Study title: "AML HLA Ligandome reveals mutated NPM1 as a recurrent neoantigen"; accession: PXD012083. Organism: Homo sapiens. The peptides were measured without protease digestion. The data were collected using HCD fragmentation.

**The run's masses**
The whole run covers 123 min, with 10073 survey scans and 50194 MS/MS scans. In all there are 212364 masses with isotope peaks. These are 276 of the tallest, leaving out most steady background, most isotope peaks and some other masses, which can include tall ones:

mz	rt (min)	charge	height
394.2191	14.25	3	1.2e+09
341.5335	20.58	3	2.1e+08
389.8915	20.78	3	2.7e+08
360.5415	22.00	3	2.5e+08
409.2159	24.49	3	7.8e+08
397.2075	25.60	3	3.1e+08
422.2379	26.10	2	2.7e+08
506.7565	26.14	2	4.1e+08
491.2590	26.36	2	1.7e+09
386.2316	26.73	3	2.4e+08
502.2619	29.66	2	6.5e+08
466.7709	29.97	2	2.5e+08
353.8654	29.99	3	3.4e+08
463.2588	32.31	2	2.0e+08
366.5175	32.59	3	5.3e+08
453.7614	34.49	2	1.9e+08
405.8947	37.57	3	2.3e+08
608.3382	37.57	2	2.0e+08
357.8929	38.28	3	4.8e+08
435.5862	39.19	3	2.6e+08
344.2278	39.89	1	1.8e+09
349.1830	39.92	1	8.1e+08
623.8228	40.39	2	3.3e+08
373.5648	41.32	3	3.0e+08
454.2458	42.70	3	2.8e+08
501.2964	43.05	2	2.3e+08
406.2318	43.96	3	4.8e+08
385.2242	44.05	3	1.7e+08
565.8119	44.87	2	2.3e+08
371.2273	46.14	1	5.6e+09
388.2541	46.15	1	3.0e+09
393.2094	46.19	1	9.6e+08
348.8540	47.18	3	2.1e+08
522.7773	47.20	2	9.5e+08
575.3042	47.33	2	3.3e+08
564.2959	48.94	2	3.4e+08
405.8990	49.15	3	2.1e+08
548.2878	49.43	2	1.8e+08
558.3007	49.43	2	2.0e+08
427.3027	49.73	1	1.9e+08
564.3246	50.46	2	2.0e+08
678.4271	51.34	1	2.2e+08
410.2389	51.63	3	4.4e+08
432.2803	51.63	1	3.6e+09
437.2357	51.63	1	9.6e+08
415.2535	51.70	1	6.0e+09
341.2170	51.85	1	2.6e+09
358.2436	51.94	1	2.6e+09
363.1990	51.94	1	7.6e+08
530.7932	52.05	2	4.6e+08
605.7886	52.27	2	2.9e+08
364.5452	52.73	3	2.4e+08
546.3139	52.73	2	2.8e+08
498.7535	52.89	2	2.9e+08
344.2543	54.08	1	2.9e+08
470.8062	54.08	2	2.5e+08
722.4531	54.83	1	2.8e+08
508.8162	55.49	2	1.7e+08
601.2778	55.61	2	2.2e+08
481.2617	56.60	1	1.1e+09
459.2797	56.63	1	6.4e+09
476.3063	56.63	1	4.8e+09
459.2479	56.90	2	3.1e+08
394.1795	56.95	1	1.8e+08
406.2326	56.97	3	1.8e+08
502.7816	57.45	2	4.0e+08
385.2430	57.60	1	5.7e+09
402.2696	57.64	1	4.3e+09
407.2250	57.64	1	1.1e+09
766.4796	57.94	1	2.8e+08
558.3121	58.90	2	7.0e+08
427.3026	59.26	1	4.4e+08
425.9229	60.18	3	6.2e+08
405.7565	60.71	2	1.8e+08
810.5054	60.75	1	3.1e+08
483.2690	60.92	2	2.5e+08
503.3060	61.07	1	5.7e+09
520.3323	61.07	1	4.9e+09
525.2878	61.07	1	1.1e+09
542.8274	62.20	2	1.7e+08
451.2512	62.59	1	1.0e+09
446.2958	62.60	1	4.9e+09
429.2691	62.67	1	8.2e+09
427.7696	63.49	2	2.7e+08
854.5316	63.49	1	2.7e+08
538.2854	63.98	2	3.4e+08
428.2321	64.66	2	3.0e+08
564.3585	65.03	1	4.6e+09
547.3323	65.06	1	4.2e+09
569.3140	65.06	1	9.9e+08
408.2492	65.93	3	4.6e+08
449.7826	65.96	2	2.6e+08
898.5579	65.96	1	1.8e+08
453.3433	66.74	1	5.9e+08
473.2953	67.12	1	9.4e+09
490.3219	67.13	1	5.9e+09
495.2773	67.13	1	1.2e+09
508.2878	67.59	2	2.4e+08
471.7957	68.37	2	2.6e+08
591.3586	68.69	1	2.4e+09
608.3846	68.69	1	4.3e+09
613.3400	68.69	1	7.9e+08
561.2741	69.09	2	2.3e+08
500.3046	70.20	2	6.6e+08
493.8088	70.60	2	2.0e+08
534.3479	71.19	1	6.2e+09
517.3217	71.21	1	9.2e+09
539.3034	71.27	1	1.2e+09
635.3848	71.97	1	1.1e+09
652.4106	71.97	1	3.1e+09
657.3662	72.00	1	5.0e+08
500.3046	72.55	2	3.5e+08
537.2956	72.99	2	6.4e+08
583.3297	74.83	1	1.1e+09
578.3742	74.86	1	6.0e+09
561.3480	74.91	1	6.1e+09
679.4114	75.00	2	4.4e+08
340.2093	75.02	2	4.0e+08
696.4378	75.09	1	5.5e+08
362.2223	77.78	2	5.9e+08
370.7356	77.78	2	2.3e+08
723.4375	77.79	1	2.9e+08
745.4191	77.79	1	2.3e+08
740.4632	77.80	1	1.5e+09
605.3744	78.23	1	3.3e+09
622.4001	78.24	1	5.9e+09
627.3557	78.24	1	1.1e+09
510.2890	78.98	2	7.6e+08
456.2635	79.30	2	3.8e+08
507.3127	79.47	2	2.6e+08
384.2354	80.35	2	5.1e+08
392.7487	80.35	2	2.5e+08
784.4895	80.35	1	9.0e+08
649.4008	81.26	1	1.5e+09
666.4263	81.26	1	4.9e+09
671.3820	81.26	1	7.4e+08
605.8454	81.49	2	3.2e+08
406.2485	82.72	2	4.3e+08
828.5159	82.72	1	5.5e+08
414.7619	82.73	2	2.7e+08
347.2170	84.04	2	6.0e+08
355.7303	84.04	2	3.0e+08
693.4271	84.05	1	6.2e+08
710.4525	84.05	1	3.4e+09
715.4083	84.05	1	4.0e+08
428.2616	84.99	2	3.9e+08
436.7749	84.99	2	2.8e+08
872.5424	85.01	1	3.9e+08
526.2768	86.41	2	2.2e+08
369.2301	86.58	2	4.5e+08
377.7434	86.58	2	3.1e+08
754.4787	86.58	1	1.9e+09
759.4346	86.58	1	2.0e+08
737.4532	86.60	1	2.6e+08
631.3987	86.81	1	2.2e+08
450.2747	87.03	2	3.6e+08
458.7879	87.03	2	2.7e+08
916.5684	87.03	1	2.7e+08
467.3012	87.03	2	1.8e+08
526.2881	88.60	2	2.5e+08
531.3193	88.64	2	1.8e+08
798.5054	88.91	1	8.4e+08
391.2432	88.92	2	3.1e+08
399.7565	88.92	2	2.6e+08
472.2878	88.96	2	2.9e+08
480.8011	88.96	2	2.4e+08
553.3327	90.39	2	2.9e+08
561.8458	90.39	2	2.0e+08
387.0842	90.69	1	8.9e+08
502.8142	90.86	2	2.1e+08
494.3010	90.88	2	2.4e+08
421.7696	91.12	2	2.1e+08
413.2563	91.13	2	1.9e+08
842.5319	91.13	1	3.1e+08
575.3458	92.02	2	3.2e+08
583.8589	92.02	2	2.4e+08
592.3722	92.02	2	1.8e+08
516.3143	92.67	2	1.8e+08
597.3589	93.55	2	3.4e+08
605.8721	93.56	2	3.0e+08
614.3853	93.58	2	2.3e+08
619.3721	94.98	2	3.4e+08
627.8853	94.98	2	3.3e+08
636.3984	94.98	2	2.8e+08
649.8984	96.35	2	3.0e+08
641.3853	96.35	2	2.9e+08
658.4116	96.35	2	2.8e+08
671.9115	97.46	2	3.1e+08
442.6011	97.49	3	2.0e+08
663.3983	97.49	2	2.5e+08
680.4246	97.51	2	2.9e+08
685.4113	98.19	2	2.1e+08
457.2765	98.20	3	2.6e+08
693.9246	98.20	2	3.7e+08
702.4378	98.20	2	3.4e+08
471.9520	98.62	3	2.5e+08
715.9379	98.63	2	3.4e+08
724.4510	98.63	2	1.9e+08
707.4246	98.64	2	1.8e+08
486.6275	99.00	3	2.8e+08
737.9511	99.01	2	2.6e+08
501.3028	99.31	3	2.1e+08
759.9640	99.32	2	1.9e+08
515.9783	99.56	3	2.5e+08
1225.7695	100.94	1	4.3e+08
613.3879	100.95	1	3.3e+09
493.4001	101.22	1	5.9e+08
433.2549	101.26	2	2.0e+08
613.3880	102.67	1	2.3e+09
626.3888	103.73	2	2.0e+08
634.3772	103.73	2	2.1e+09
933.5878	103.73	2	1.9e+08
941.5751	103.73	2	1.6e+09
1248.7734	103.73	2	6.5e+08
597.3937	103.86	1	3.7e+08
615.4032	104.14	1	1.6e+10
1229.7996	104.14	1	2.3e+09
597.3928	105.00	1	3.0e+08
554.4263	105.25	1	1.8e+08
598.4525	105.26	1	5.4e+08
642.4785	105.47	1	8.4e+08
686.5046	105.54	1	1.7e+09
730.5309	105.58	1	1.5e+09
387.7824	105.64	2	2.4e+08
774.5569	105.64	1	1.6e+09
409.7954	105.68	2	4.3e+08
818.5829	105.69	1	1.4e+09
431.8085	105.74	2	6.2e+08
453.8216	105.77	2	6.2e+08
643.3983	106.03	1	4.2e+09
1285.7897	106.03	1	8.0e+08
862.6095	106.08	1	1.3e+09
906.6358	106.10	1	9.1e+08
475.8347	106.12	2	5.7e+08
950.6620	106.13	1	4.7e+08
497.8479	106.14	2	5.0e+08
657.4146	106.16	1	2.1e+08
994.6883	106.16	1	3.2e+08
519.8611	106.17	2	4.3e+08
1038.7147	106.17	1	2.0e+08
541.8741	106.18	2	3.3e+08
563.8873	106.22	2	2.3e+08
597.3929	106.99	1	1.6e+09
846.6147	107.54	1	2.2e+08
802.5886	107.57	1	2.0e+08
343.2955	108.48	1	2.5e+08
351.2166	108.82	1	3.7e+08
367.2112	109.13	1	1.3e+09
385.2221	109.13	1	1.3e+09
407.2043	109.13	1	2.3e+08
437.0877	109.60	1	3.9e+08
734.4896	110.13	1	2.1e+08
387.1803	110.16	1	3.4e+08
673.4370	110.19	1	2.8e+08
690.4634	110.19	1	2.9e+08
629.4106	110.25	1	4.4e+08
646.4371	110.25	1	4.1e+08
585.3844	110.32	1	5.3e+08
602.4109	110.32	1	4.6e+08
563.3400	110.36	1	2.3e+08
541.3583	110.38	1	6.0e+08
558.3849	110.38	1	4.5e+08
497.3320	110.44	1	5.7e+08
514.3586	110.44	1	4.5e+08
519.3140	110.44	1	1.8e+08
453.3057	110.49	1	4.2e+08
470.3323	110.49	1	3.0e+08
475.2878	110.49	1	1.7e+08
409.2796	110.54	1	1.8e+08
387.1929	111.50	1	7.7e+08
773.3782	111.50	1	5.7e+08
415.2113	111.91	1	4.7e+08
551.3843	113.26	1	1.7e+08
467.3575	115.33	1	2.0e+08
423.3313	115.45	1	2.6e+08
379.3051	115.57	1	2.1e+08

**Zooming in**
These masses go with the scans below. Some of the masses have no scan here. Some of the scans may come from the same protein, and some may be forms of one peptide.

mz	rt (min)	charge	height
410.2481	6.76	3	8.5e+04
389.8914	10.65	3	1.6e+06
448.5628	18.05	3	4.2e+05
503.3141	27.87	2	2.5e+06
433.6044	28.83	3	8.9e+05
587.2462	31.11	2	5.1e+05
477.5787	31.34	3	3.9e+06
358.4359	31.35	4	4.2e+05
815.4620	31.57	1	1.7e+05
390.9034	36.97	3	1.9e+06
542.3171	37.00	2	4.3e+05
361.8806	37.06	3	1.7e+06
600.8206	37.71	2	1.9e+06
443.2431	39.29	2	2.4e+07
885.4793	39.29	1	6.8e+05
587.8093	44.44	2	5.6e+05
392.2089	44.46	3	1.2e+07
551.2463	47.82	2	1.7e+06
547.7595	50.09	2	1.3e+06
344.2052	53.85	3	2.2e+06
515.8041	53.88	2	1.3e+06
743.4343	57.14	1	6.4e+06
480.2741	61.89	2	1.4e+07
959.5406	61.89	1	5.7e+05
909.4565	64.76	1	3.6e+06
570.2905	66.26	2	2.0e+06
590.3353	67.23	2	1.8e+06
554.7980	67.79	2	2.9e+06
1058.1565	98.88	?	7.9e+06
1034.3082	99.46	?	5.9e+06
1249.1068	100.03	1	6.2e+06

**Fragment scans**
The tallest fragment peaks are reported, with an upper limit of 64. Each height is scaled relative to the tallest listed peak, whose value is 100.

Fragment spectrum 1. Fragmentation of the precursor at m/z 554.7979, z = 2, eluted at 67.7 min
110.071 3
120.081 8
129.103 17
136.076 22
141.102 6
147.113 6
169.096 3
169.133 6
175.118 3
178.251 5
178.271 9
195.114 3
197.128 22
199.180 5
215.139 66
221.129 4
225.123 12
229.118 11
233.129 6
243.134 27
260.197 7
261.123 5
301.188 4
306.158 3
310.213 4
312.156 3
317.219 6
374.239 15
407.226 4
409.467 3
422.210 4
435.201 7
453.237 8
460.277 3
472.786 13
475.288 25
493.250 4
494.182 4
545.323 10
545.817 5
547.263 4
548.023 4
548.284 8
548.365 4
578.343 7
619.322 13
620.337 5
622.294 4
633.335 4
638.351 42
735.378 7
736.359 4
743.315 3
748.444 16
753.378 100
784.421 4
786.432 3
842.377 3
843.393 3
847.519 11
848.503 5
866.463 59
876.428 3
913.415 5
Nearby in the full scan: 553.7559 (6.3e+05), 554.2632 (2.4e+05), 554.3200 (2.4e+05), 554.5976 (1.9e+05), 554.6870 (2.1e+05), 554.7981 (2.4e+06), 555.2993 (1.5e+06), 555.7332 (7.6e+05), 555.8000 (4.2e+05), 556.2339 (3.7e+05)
Fragment matches:
y(1)-18: 129.103
imm. Y: 136.076
y(1): 147.113
a(2): 215.139
b(2)-18: 225.123
int ID: 229.118
b(2): 243.134
y(2): 260.197
y(3): 317.219
y(4): 374.239
b(4)-18: 453.237
y(5): 475.288
y(6)-18: 620.337
y(6): 638.351
y(7): 753.378
y(8): 866.463
Ranking: {"ELIDYTGGLK": "very high, 99%"}

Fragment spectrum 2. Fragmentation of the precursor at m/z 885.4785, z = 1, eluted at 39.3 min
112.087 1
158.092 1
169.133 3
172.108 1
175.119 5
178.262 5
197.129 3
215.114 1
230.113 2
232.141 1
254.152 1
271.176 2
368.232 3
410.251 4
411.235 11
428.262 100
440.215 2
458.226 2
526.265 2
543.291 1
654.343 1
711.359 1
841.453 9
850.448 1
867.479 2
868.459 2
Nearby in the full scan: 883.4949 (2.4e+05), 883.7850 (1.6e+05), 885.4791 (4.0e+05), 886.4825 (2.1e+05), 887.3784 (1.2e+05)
Fragment matches:
imm. R-17: 112.087
int PV-28: 169.133
y(1): 175.119
int PV: 197.129
b(3): 230.113
y(2): 232.141
int PVG: 254.152
y(4)-18: 410.251
y(4)-17: 411.235
y(4): 428.262
b(5)-18: 440.215
b(5): 458.226
y(5)-17: 526.265
y(5): 543.291
b(7): 654.343
b(8): 711.359
parent-18: 867.479
parent-17: 868.459
Ranking: {"TAGLDPVGR": "very high, 99%"}

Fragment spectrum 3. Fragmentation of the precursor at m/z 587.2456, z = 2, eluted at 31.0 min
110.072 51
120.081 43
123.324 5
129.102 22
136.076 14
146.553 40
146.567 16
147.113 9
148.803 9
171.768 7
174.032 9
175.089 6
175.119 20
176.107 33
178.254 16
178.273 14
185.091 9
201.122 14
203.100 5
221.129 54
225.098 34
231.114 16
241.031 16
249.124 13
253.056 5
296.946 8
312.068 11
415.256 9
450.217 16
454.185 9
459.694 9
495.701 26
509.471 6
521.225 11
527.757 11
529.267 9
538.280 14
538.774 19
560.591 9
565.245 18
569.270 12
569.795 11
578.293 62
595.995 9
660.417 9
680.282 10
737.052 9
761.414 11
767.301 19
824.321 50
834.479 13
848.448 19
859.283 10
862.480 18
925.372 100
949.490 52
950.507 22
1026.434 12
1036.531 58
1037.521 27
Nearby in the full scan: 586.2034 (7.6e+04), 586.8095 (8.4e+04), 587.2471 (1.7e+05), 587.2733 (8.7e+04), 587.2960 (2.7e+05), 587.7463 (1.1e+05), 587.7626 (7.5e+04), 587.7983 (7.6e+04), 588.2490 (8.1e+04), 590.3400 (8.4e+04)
Fragment matches:
imm. F: 120.081
y(1): 175.119
a(2): 221.129
b(2)-18: 231.114
b(2): 249.124
y(4): 450.217
y(9)-18^2+: 454.185
y(5): 565.245
y(7): 767.301
y(8): 824.321
y(9): 925.372
y(10): 1026.434
Ranking: {"FTTGSDDATCR": "very high, 99%"}

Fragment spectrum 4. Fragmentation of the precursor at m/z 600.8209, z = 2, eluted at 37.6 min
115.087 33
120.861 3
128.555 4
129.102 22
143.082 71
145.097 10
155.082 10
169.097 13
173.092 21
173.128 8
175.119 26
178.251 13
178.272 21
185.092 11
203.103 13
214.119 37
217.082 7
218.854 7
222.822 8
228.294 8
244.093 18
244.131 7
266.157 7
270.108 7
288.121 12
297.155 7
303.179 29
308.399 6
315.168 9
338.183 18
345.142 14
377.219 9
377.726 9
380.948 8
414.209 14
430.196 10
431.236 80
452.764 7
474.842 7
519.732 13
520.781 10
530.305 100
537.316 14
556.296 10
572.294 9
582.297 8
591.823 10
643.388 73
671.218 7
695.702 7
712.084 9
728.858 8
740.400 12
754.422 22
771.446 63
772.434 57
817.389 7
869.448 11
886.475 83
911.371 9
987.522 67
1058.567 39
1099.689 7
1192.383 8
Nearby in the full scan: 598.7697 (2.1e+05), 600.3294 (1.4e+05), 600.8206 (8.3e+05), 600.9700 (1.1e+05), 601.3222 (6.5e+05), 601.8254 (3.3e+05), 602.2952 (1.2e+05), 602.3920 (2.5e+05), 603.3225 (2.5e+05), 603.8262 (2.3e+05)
Fragment matches:
a(2): 115.087
b(2): 143.082
int AT-28: 145.097
int AT-18: 155.082
int AT: 173.092
y(1): 175.119
b(3): 214.119
int TD: 217.082
int DQ: 244.093
int AAT: 244.131
int ATD-18: 270.108
int ATD: 288.121
b(4)-18: 297.155
y(2): 303.179
b(4): 315.168
int TDQ: 345.142
y(3)-17: 414.209
b(5): 430.196
y(3): 431.236
y(9)-18^2+: 520.781
y(4): 530.305
y(10)-18^2+: 556.296
y(5): 643.388
y(6)-17: 754.422
y(6): 771.446
y(7)-17: 869.448
y(7): 886.475
y(8): 987.522
y(9): 1058.567
Ranking: {"AAATDQLVQQR": "very high, 99%"}

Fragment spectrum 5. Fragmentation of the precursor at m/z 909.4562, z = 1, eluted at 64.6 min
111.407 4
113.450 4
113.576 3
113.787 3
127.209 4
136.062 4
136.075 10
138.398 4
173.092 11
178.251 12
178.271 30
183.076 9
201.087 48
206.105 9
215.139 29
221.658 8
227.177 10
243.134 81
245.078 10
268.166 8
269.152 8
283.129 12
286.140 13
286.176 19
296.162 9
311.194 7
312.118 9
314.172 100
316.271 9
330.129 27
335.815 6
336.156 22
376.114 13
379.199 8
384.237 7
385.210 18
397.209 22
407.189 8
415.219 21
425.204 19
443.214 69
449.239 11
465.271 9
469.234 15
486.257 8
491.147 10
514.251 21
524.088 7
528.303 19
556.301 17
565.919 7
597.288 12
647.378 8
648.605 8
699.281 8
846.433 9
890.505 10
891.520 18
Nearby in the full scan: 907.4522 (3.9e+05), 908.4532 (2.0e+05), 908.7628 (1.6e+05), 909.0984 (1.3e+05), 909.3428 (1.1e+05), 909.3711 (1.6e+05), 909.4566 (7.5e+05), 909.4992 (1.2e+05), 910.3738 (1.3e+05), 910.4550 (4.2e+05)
Fragment matches:
imm. Y: 136.075
a(2): 215.139
b(2): 243.134
y(2): 283.129
a(3): 286.176
int EAE-18: 312.118
b(3): 314.172
int EAE: 330.129
y(3)-18: 336.156
int AEIA: 385.210
a(4): 415.219
b(4)-18: 425.204
b(4): 443.214
y(4)-18: 449.239
a(5): 528.303
b(5): 556.301
Ranking: {"LEAEIATY": "very high, 98%"}

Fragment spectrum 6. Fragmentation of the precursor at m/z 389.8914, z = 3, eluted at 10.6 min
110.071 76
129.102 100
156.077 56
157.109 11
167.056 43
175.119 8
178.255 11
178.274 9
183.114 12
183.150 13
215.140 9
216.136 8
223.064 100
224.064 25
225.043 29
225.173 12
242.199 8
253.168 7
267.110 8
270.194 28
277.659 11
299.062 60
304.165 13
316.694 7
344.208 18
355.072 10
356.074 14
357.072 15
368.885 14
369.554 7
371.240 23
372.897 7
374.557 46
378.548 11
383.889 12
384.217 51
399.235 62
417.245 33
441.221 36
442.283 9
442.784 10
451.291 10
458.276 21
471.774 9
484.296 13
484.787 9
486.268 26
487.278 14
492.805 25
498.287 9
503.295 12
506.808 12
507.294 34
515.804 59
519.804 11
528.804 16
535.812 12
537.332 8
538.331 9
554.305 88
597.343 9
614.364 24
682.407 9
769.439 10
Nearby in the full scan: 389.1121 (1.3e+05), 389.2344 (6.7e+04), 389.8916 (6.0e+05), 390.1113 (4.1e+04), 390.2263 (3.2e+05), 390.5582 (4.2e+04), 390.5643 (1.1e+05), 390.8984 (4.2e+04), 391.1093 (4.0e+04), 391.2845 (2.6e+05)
Fragment matches:
imm. H: 110.071
y(1): 156.077
a(2): 242.199
b(2)-17: 253.168
y(2)-18: 267.110
b(2): 270.194
y(4)^2+: 277.659
a(3): 371.240
parent-18^3+: 383.889
parent-17^3+: 384.217
b(3): 399.235
y(3): 441.221
b(7)^2+: 442.283
a(4): 458.276
b(4): 486.268
b(8)-17^2+: 498.287
b(8)^2+: 506.808
y(4): 554.305
b(5)-17: 597.343
b(5): 614.364
y(5): 682.407
y(6): 769.439
Ranking: {"RLESKIREH": "very high, 99%"}

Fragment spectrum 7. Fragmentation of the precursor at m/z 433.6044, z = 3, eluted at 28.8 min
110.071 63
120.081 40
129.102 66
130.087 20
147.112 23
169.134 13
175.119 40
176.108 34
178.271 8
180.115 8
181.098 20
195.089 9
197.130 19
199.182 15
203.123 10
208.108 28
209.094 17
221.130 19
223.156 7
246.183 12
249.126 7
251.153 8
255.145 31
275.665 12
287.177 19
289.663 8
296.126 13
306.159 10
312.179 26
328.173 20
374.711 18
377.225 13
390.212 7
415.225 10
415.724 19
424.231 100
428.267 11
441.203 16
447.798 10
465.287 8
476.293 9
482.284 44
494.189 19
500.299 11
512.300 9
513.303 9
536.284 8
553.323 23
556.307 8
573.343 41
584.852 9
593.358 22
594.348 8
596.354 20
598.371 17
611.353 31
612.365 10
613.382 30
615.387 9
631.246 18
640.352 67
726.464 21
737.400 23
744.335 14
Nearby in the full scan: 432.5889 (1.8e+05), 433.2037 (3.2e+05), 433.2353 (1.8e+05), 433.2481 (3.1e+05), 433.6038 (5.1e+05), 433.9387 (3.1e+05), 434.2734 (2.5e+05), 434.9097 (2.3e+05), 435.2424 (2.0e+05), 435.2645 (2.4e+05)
Fragment matches:
y(1)-18: 129.102
y(1)-17: 130.087
y(1): 147.112
a(2): 199.182
y(2): 246.183
y(5)^2+: 287.177
y(3): 377.225
y(4): 476.293
y(5)-17: 556.307
y(5): 573.343
y(10)-17^2+: 584.852
y(10)^2+: 593.358
b(5): 598.371
b(6): 726.464
Ranking: {"ILRSQKPVMVK": "very high, 99%"}

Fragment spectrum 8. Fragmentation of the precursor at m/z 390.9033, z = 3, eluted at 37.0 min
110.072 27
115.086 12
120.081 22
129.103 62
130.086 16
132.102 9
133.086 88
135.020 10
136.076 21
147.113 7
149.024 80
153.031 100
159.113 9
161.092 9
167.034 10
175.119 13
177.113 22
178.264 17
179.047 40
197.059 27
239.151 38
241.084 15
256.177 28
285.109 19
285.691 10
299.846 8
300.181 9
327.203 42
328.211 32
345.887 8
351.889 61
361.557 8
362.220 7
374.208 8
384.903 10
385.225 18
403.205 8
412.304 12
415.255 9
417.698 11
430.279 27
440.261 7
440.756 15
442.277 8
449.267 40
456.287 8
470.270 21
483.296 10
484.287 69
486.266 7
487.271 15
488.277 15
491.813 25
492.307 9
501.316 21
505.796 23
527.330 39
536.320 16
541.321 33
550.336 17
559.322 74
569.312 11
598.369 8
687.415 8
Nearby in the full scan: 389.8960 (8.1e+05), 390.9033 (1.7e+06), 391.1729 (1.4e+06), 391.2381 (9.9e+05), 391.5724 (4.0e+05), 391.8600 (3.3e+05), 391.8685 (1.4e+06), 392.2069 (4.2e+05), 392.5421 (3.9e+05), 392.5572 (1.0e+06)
Fragment matches:
b(2)-17^2+: 120.081
y(2): 161.092
b(2)-17: 239.151
b(2): 256.177
parent-18^3+: 384.903
parent-17^3+: 385.225
y(4): 430.279
b(7)-18^2+: 440.261
b(7)-17^2+: 440.756
b(7)^2+: 449.267
int ERLA: 470.270
b(4): 484.287
int KERL: 527.330
y(9)^2+: 536.320
b(9)^2+: 541.321
y(5): 559.322
y(6): 687.415
Ranking: {"VRLDKERLAA": "very high, 99%"}

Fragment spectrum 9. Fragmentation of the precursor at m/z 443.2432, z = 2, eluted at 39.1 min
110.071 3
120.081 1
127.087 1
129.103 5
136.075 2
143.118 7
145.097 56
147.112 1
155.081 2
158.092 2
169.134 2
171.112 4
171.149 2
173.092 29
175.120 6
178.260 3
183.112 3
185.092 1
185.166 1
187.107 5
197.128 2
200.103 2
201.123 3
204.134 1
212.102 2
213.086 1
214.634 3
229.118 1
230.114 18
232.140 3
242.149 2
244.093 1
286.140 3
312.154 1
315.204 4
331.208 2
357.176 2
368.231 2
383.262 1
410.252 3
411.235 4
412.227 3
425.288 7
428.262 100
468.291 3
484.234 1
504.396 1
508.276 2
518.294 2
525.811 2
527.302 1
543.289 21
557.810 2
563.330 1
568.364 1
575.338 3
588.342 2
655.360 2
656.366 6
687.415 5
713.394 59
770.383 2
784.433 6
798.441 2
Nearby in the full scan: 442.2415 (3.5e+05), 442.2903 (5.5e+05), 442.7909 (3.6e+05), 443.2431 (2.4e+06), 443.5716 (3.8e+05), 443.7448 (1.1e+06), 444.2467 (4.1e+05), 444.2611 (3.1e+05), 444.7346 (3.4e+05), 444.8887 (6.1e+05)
The same neutral mass as scan 2, at another charge and at about the same time. Recurring here: scan 2's b(3), y(1), y(2), y(4) and y(5).
Fragment matches:
int GL-28: 143.118
a(2): 145.097
b(2)-18: 155.081
y(1)-17: 158.092
int PV-28: 169.134
int GL: 171.112
b(2): 173.092
y(1): 175.120
int DP-28: 185.092
int PV: 197.128
int LD-28: 201.123
b(3)-18: 212.102
int DP: 213.086
y(4)^2+: 214.634
int LD: 229.118
b(3): 230.114
y(2): 232.140
int AGL: 242.149
int GLD: 286.140
int DPV: 312.154
y(3): 331.208
int AGLD: 357.176
y(4)-18: 410.252
y(4)-17: 411.235
y(4): 428.262
y(5): 543.289
y(6): 656.366
y(7): 713.394
y(8): 784.433
Ranking: {"TAGLDPVGR": "very high, 99%"}

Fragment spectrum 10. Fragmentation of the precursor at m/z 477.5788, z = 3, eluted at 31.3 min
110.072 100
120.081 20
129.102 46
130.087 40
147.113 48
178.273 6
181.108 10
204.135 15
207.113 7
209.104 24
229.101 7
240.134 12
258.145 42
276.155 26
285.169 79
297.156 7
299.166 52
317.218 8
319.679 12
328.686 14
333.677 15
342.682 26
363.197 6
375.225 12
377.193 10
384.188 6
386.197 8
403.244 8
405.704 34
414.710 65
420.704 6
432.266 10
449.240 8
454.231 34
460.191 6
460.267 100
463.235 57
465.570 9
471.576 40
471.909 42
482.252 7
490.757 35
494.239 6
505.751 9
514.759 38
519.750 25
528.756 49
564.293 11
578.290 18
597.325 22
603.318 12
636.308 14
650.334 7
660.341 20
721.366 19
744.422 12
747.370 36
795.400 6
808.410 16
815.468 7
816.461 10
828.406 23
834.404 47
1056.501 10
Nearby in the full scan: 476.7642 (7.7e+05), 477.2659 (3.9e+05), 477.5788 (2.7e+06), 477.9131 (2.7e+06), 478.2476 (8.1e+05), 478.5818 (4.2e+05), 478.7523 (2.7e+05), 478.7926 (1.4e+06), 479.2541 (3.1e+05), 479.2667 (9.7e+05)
Fragment matches:
imm. H: 110.072
b(2)-17^2+: 120.081
y(1)-18: 129.102
y(1)-17: 130.087
y(1): 147.113
int PM: 229.101
y(2)-18: 258.145
y(2): 276.155
b(5)^2+: 299.166
b(6)-18^2+: 333.677
b(6)^2+: 342.682
y(3): 375.225
b(7)-18^2+: 377.193
b(7)^2+: 386.197
b(3): 403.244
b(8)-18^2+: 405.704
b(8)^2+: 414.710
b(9)-18^2+: 454.231
b(4): 460.267
b(9)^2+: 463.235
parent-18^3+: 471.576
parent-18^3+ M+1: 471.909
b(10)-18^2+: 519.750
b(10)^2+: 528.756
b(11)^2+: 578.290
b(5): 597.325
y(5): 603.318
y(6): 660.341
y(7): 747.370
b(8): 828.406
y(8): 834.404
b(10): 1056.501
Ranking: {"RVFGHSSGPMVEK": "very high, 99%"}

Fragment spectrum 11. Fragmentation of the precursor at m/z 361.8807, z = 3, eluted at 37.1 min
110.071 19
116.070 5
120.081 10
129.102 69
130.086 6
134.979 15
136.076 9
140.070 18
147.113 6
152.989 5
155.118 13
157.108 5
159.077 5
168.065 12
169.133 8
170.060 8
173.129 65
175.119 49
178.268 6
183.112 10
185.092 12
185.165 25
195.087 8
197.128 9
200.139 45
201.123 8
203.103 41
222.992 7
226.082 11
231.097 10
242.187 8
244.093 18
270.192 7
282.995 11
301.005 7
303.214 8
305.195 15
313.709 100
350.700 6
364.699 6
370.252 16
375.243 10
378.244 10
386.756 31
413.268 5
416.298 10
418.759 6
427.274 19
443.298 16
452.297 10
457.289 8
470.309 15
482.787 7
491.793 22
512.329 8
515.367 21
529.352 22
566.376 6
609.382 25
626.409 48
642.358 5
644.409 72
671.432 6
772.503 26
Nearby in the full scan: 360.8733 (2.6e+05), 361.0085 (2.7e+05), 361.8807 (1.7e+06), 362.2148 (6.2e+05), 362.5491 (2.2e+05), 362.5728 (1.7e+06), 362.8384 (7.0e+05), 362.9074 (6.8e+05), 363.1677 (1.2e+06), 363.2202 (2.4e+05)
Fragment matches:
y(1)-18: 157.108
y(1): 175.119
a(2): 203.103
b(2): 231.097
y(5)-17^2+: 305.195
y(5)^2+: 313.709
y(6)^2+: 370.252
y(3)-17: 413.268
y(7)-17^2+: 418.759
y(7)^2+: 427.274
int PVVR: 452.297
y(8)-18^2+: 482.787
y(8)^2+: 491.793
y(4)-17: 512.329
y(4): 529.352
y(5)-17: 609.382
y(5): 626.409
Ranking: {"TENIPVVRR": "very high, 99%"}

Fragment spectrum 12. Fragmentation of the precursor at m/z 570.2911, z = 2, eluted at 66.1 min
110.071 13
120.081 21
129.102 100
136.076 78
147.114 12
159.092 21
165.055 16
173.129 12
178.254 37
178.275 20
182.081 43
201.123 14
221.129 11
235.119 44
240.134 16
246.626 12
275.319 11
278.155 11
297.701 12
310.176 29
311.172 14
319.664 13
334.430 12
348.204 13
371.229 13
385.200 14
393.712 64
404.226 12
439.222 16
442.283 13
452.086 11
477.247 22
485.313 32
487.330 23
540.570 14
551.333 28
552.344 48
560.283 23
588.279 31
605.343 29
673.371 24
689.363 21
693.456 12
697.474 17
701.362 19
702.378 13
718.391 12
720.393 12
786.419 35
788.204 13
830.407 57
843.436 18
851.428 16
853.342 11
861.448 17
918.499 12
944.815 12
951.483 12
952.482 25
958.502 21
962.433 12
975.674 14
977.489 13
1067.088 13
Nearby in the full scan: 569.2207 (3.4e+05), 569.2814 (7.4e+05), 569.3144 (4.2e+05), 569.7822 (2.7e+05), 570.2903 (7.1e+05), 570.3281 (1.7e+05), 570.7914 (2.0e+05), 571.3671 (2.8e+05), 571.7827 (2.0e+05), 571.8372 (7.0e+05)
Fragment matches:
imm. H: 110.071
imm. Y: 136.076
y(1): 182.081
y(2): 310.176
int LPH: 348.204
int IEK: 371.229
y(6)-17^2+: 385.200
y(6)^2+: 393.712
y(3): 439.222
int ELPH: 477.247
a(5): 560.283
b(5): 588.279
int PHIEK: 605.343
a(6): 673.371
y(5): 689.363
b(6): 701.362
y(6): 786.419
b(7): 830.407
b(8): 958.502
Ranking: {"[Gln->pyro-Glu]-QELPHIEKY": "very high, 99%"}

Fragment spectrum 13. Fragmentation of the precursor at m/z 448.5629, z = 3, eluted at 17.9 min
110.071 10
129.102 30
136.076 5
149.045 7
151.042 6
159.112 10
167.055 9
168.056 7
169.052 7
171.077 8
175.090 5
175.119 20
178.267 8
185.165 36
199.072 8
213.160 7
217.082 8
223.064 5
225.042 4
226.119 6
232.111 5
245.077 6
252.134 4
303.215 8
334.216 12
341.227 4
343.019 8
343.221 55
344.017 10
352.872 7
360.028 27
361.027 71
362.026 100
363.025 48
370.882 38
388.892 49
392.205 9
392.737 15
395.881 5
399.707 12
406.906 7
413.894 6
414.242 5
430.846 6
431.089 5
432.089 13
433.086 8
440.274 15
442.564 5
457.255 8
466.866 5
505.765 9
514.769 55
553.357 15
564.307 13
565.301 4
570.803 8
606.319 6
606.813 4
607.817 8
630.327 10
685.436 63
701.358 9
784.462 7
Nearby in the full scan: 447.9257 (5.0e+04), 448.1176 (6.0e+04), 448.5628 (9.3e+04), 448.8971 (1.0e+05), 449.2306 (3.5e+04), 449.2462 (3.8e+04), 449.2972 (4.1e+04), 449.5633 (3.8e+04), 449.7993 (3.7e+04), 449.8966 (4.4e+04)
Fragment matches:
imm. H: 110.071
y(1): 175.119
b(2)-18: 199.072
b(2): 217.082
y(2): 303.215
y(5)^2+: 341.227
y(6)^2+: 392.737
y(3): 440.274
parent-18^3+: 442.564
y(7)^2+: 457.255
y(8)-18^2+: 505.765
y(8)^2+: 514.769
y(4): 553.357
y(9)^2+: 564.307
y(10)^2+: 607.817
y(6): 784.462
Ranking: {"ESVDECKLHKR": "very high, 99%"}

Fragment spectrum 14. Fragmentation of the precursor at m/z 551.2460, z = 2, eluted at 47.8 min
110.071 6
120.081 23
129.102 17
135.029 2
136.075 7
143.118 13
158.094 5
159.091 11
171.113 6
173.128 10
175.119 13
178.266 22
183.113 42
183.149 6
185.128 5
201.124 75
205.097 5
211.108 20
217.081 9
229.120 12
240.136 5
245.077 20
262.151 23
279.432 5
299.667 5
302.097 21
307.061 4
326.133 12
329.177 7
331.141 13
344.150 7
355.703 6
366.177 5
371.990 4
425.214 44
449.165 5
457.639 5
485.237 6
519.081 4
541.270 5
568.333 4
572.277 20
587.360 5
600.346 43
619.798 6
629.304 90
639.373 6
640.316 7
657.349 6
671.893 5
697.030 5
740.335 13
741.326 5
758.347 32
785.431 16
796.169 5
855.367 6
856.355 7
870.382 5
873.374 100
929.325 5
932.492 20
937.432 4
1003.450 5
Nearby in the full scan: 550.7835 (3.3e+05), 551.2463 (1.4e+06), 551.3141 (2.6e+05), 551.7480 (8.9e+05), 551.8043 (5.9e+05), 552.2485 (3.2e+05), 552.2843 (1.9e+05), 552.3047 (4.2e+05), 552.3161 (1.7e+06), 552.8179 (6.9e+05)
Fragment matches:
imm. F: 120.081
imm. Y: 136.075
y(1)-17: 158.094
y(1): 175.119
a(2): 201.124
int GF: 205.097
b(2)-18: 211.108
int DE-28: 217.081
b(2): 229.120
int DE: 245.077
y(2): 262.151
int DEG: 302.097
b(3)-18: 326.133
y(3): 425.214
int DEGF: 449.165
y(4): 572.277
y(5): 629.304
y(6)-18: 740.335
y(6)-17: 741.326
y(6): 758.347
y(7)-18: 855.367
y(7)-17: 856.355
y(7): 873.374
Ranking: {"EVDEGFYSR": "very high, 99%"}

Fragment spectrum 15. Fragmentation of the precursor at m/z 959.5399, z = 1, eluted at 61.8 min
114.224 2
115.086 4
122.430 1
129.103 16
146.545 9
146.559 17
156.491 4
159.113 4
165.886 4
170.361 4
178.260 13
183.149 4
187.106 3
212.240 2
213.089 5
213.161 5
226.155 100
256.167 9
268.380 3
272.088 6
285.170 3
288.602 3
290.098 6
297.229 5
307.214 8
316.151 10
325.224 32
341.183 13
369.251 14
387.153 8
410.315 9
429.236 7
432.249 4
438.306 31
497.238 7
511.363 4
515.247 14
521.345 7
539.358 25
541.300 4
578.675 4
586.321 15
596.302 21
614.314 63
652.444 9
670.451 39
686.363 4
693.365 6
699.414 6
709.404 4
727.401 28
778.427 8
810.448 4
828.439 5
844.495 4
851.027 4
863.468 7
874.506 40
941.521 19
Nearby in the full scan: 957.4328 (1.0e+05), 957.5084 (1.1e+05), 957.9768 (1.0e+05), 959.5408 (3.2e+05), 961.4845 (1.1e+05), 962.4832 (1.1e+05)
Fragment matches:
b(3): 290.098
int PKV: 325.224
int DPK: 341.183
b(4): 387.153
int PKVL: 438.306
b(5)-18: 497.238
b(5): 515.247
int PKVLT: 539.358
a(6): 586.321
b(6)-18: 596.302
b(6): 614.314
y(6)-18: 652.444
y(6): 670.451
b(7): 727.401
b(8)-18: 810.448
b(8): 828.439
parent-18: 941.521
Ranking: {"SSDPKVLTL": "very high, 99%"}

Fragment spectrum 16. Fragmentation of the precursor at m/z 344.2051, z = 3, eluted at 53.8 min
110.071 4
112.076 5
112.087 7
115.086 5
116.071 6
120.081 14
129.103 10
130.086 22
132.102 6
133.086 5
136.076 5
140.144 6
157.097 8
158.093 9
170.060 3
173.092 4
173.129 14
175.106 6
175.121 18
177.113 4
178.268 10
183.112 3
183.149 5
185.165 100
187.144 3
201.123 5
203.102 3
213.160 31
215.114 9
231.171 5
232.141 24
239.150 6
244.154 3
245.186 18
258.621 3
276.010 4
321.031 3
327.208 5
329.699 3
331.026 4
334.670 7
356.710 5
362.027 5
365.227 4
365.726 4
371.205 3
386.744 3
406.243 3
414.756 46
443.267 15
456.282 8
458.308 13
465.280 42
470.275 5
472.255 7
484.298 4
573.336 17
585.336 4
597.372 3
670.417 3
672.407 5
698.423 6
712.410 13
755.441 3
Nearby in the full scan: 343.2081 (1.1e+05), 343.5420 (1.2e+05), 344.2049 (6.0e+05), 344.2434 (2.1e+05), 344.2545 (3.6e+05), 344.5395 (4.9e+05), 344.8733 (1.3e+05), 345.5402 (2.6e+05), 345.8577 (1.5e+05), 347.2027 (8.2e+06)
Fragment matches:
imm. R-17: 112.087
y(1)-17: 158.093
a(2): 175.106
y(1): 175.121
b(2): 203.102
y(2)-17: 215.114
y(2): 232.141
y(6)-17^2+: 356.710
int VRD: 371.205
y(7)-17^2+: 406.243
y(7)^2+: 414.756
y(4): 458.308
y(8)^2+: 465.280
int TVRD: 472.255
y(5): 573.336
y(6)-17: 712.410
Ranking: {"TTVRDLIGR": "very high, 99%"}

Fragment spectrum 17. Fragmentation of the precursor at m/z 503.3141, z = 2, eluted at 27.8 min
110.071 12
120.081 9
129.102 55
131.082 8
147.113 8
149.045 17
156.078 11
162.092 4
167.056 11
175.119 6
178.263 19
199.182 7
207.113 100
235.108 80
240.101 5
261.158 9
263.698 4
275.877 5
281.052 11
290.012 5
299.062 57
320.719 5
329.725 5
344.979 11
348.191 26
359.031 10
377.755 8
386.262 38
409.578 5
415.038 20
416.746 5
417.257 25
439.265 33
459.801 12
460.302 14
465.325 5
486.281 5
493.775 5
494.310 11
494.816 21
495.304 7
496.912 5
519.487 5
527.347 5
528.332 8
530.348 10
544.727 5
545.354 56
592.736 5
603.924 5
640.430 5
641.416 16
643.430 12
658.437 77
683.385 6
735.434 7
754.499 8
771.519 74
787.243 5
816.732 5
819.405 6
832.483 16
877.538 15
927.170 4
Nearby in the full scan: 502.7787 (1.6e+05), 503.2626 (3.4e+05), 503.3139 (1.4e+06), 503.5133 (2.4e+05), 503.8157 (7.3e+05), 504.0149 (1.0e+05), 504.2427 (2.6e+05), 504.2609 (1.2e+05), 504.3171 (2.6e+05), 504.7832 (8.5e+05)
Fragment matches:
imm. F: 120.081
y(1)-18: 129.102
y(1): 147.113
a(2): 207.113
b(2): 235.108
y(2): 261.158
y(5)^2+: 329.725
b(3): 348.191
y(6)-17^2+: 377.755
y(6)^2+: 386.262
y(3): 417.257
y(7)^2+: 459.801
y(7)^2+ M+1: 460.302
parent-18^2+: 494.310
y(4)-17: 528.332
y(4): 545.354
y(5)-17: 641.416
y(5): 658.437
y(6)-17: 754.499
y(6): 771.519
Ranking: {"SFLIKRNK": "very high, 99%"}

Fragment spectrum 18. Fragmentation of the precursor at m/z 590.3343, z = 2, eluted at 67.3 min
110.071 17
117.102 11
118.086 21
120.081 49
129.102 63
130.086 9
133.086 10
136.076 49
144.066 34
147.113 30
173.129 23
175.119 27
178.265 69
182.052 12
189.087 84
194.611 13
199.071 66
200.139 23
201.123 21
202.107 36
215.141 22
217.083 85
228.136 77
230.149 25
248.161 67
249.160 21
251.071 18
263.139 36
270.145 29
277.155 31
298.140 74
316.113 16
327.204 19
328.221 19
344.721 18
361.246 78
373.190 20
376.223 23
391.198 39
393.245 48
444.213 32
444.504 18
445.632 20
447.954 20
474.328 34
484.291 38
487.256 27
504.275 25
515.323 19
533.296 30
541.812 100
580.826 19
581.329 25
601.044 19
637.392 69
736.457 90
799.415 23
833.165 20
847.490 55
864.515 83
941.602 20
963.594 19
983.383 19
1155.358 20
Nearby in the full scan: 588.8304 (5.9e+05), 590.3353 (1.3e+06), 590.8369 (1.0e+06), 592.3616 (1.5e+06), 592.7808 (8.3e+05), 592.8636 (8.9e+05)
Fragment matches:
y(1)-18: 129.102
y(1)-17: 130.086
imm. Y: 136.076
y(1): 147.113
int TV-28: 173.129
a(2): 189.087
b(2)-18: 199.071
int VQ-28: 200.139
int TV: 201.123
int IT: 215.141
b(2): 217.083
int VQ: 228.136
y(2)-18: 230.149
y(2): 248.161
int YI-28: 249.160
int VY: 263.139
int YI: 277.155
b(3)-18: 298.140
int VQV: 327.204
int IIT: 328.221
y(3): 361.246
int VYI: 376.223
int QVY: 391.198
b(4): 444.213
y(4): 474.328
parent-18^2+: 581.329
y(5): 637.392
y(6): 736.457
y(7)-17: 847.490
y(7): 864.515
y(8): 963.594
Ranking: {"DTVQVYIITK": "very high, 99%"}

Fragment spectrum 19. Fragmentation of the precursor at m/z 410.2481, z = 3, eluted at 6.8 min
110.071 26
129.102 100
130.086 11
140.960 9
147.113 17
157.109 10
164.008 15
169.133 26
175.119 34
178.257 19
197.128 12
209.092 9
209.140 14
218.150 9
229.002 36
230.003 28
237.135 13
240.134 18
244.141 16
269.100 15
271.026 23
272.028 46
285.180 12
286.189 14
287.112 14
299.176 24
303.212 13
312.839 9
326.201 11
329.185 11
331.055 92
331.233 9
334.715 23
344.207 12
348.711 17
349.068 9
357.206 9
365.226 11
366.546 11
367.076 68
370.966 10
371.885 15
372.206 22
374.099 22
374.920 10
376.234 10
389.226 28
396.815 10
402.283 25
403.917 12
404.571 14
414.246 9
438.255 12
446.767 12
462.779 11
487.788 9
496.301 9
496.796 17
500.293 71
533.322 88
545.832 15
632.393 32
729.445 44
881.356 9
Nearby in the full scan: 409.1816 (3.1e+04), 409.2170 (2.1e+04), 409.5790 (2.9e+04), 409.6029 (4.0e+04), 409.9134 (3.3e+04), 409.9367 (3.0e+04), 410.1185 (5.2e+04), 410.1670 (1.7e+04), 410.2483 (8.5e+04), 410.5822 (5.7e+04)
Fragment matches:
y(1)-18: 157.109
y(1): 175.119
b(2): 244.141
y(2)-17: 286.189
b(5)^2+: 299.176
y(2): 303.212
a(3): 344.207
b(6)^2+: 348.711
y(6)^2+: 365.226
y(3): 402.283
parent-17^3+: 404.571
b(4): 500.293
y(4): 533.322
y(5): 632.393
y(6): 729.445
Ranking: {"RSQKPVMVKR": "very high, 99%"}

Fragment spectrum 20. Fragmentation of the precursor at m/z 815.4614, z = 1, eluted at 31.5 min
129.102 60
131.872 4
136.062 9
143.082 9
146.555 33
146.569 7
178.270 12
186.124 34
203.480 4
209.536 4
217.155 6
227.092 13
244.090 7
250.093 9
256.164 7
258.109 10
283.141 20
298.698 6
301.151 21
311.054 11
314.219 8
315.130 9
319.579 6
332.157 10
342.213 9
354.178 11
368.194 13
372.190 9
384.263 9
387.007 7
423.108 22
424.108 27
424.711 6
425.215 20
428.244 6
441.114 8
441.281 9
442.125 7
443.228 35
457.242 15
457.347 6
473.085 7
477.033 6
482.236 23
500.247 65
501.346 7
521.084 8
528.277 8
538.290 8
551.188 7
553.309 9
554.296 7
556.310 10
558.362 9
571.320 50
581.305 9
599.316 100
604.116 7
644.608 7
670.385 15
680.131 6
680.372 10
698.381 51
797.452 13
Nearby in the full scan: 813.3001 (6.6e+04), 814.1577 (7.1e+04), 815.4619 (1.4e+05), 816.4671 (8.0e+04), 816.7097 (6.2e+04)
Fragment matches:
b(2): 143.082
y(2): 217.155
int GVV: 256.164
b(3): 258.109
int DGK: 301.151
b(4): 315.130
int GKGV: 342.213
int ADGK: 372.190
int KGVV: 384.263
b(5)-18: 425.215
b(5): 443.228
b(6)-18: 482.236
b(6): 500.247
y(5): 501.346
y(6): 558.362
a(7): 571.320
b(7)-18: 581.305
b(7): 599.316
a(8): 670.385
b(8)-18: 680.372
b(8): 698.381
parent-18: 797.452
Ranking: {"AADGKGVVV": "very high, 99%"}

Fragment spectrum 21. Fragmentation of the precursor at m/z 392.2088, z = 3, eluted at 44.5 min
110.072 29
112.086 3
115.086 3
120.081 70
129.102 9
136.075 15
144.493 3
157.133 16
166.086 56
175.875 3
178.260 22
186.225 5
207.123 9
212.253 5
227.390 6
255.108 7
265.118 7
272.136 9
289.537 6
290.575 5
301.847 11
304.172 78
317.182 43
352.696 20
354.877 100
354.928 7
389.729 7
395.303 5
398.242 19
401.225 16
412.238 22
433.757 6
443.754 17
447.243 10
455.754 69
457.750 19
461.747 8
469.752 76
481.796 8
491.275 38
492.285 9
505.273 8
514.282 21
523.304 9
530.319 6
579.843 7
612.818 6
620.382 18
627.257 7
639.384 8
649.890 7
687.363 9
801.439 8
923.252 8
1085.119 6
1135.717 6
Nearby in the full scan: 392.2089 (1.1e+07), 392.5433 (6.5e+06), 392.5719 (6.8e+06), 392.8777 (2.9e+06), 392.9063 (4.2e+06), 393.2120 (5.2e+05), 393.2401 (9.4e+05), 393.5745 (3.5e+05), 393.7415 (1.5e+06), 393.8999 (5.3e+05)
Fragment matches:
imm. H: 110.072
imm. R-17: 112.086
imm. F: 120.081
imm. Y: 136.075
y(1): 166.086
b(2)-17: 255.108
b(2): 272.136
b(5)^2+: 352.696
b(6)^2+: 401.225
b(7)^2+: 469.752
b(8)^2+: 505.273
b(5)-17: 687.363
b(6): 801.439
Ranking: {"DRYLRPHAF": "very high, 99%"}

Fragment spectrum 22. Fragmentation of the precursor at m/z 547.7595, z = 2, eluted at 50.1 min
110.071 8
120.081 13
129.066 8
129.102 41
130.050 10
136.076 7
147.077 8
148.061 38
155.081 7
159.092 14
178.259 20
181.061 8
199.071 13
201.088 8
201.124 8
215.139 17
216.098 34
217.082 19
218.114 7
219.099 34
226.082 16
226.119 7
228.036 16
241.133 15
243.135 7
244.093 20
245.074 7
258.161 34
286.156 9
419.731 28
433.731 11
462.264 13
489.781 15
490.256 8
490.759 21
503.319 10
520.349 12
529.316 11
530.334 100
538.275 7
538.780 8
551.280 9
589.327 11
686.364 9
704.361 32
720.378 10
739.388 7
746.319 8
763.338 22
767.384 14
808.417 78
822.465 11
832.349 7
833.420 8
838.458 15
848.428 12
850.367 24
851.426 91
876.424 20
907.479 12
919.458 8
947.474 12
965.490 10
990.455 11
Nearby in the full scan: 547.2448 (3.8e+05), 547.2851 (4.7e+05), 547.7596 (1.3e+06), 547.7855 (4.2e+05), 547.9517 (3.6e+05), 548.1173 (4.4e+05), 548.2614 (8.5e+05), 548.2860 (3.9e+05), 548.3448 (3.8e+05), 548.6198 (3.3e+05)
Fragment matches:
imm. F: 120.081
y(1)-18: 130.050
y(1): 148.061
y(2)-18: 201.088
a(2): 216.098
y(2): 219.099
b(2)-18: 226.082
b(2): 244.093
y(5): 589.327
y(6): 704.361
b(6)-17: 746.319
b(6): 763.338
y(7)-18: 833.420
a(7): 848.428
y(7): 851.426
b(7): 876.424
a(8): 919.458
b(8): 947.474
Ranking: {"NEFDRTIAE": "very high, 99%"}

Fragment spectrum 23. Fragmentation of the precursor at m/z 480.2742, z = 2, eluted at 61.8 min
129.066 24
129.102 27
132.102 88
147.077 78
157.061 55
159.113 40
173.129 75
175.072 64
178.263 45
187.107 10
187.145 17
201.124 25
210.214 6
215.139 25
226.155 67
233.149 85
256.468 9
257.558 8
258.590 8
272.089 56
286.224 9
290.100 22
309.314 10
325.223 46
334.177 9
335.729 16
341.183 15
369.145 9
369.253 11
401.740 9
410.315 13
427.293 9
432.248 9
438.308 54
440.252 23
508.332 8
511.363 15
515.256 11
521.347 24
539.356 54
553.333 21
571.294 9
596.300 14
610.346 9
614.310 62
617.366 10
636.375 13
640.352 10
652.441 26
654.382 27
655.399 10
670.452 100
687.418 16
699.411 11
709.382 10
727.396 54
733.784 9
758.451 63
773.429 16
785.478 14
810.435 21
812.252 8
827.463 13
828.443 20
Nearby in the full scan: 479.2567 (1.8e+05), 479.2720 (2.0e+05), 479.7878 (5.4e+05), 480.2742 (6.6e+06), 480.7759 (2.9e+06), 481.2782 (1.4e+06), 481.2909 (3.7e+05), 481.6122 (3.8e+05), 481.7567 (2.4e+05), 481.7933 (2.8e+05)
The same neutral mass as scan 15, in a different charge state and at about the same time. Shared peaks include that scan's b(3), b(5), b(6), b(7), b(8) and y(6).
Fragment matches:
y(1): 132.102
a(2): 147.077
b(2)-18: 157.061
b(2): 175.072
y(2)-18: 215.139
int PK: 226.155
y(2): 233.149
b(3)-18: 272.089
b(3): 290.100
int PKV: 325.223
y(6)^2+: 335.729
int DPK: 341.183
b(4)-18: 369.145
y(4)-18: 427.293
int PKVL: 438.308
int DPKV: 440.252
b(5): 515.256
int PKVLT: 539.356
b(6)-18: 596.300
b(6): 614.310
y(6)-18: 652.441
y(6): 670.452
b(7)-18: 709.382
b(7): 727.396
y(7): 785.478
b(8)-18: 810.435
b(8): 828.443
Ranking: {"SSDPKVLTL": "very high, 99%"}

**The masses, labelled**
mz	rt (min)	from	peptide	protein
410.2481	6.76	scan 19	RSQKPVMVKR	RPL28
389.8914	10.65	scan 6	RLESKIREH	KRT18 (or a close relative)
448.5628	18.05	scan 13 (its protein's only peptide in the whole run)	ESVDECKLHKR	ZNF486 (rests on one peptide)
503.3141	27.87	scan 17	SFLIKRNK	RPL28
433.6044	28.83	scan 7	ILRSQKPVMVK	RPL28
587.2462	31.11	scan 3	FTTGSDDATCR	GNB2
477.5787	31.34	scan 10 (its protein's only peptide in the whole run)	RVFGHSSGPMVEK	FUNDC1 (rests on one peptide)
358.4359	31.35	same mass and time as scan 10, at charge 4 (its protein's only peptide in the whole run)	RVFGHSSGPMVEK	FUNDC1 (rests on one peptide)
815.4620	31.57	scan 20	AADGKGVVV	RPL28
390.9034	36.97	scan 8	VRLDKERLAA	CDC73
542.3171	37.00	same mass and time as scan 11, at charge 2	TENIPVVRR	CDC73
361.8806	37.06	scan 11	TENIPVVRR	CDC73
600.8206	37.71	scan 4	AAATDQLVQQR	TRIM22
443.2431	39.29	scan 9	TAGLDPVGR	GNB2
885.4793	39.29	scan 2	TAGLDPVGR	GNB2
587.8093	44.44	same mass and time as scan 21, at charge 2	DRYLRPHAF	NFATC3
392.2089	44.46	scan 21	DRYLRPHAF	NFATC3
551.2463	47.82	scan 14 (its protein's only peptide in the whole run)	EVDEGFYSR	HYCC1 (rests on one peptide)
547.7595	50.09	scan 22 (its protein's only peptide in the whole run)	NEFDRTIAE	SSNA1 (rests on one peptide)
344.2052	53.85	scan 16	TTVRDLIGR	NPRL2
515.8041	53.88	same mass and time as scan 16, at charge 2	TTVRDLIGR	NPRL2
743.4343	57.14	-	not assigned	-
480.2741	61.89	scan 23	SSDPKVLTL	TRIM22
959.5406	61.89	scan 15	SSDPKVLTL	TRIM22
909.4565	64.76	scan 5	LEAEIATY	KRT18 (or a close relative)
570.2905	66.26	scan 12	[Gln->pyro-Glu]-QELPHIEKY	NFATC3
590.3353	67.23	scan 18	DTVQVYIITK	NPRL2
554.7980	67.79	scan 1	ELIDYTGGLK	RMND5A
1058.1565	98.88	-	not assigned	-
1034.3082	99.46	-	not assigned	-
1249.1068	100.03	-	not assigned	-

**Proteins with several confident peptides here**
- Scans 2, 3 and 9: 2 peptides of Guanine nucleotide-binding protein G(I)/G(S)/G(T) subunit beta-2 (GNB2, P62879). These scans cover residues 34-42 and 241-251 of its 340 residues.
- Scans 4, 15 and 23: 2 peptides of E3 ubiquitin-protein ligase TRIM22 (TRIM22, Q8IYM9). These scans cover residues 217-227 and 426-434 of its 498 residues.
- Scans 5 and 6: 2 peptides of Keratin, type I cytoskeletal 18 (KRT18, P05783). These scans cover residues 107-115 and 373-380 of its 430 residues.
- Scans 7, 17, 19 and 20: 4 peptides of Large ribosomal subunit protein eL28 (RPL28, P46779). These scans cover residues 15-22, 54-62 and 117-128 of its 137 residues.
- Scans 8 and 11: 2 peptides of Parafibromin (CDC73, Q6P1J9). These scans cover residues 80-88 and 146-155 of its 531 residues.
- Scans 12 and 21: 2 peptides of Nuclear factor of activated T-cells, cytoplasmic 3 (NFATC3, Q12968). These scans cover residues 487-495 and 597-605 of its 1075 residues.
- Scans 16 and 18: 2 peptides of GATOR1 complex protein NPRL2 (NPRL2, Q8WTW4). These scans cover residues 38-47 and 292-300 of its 380 residues.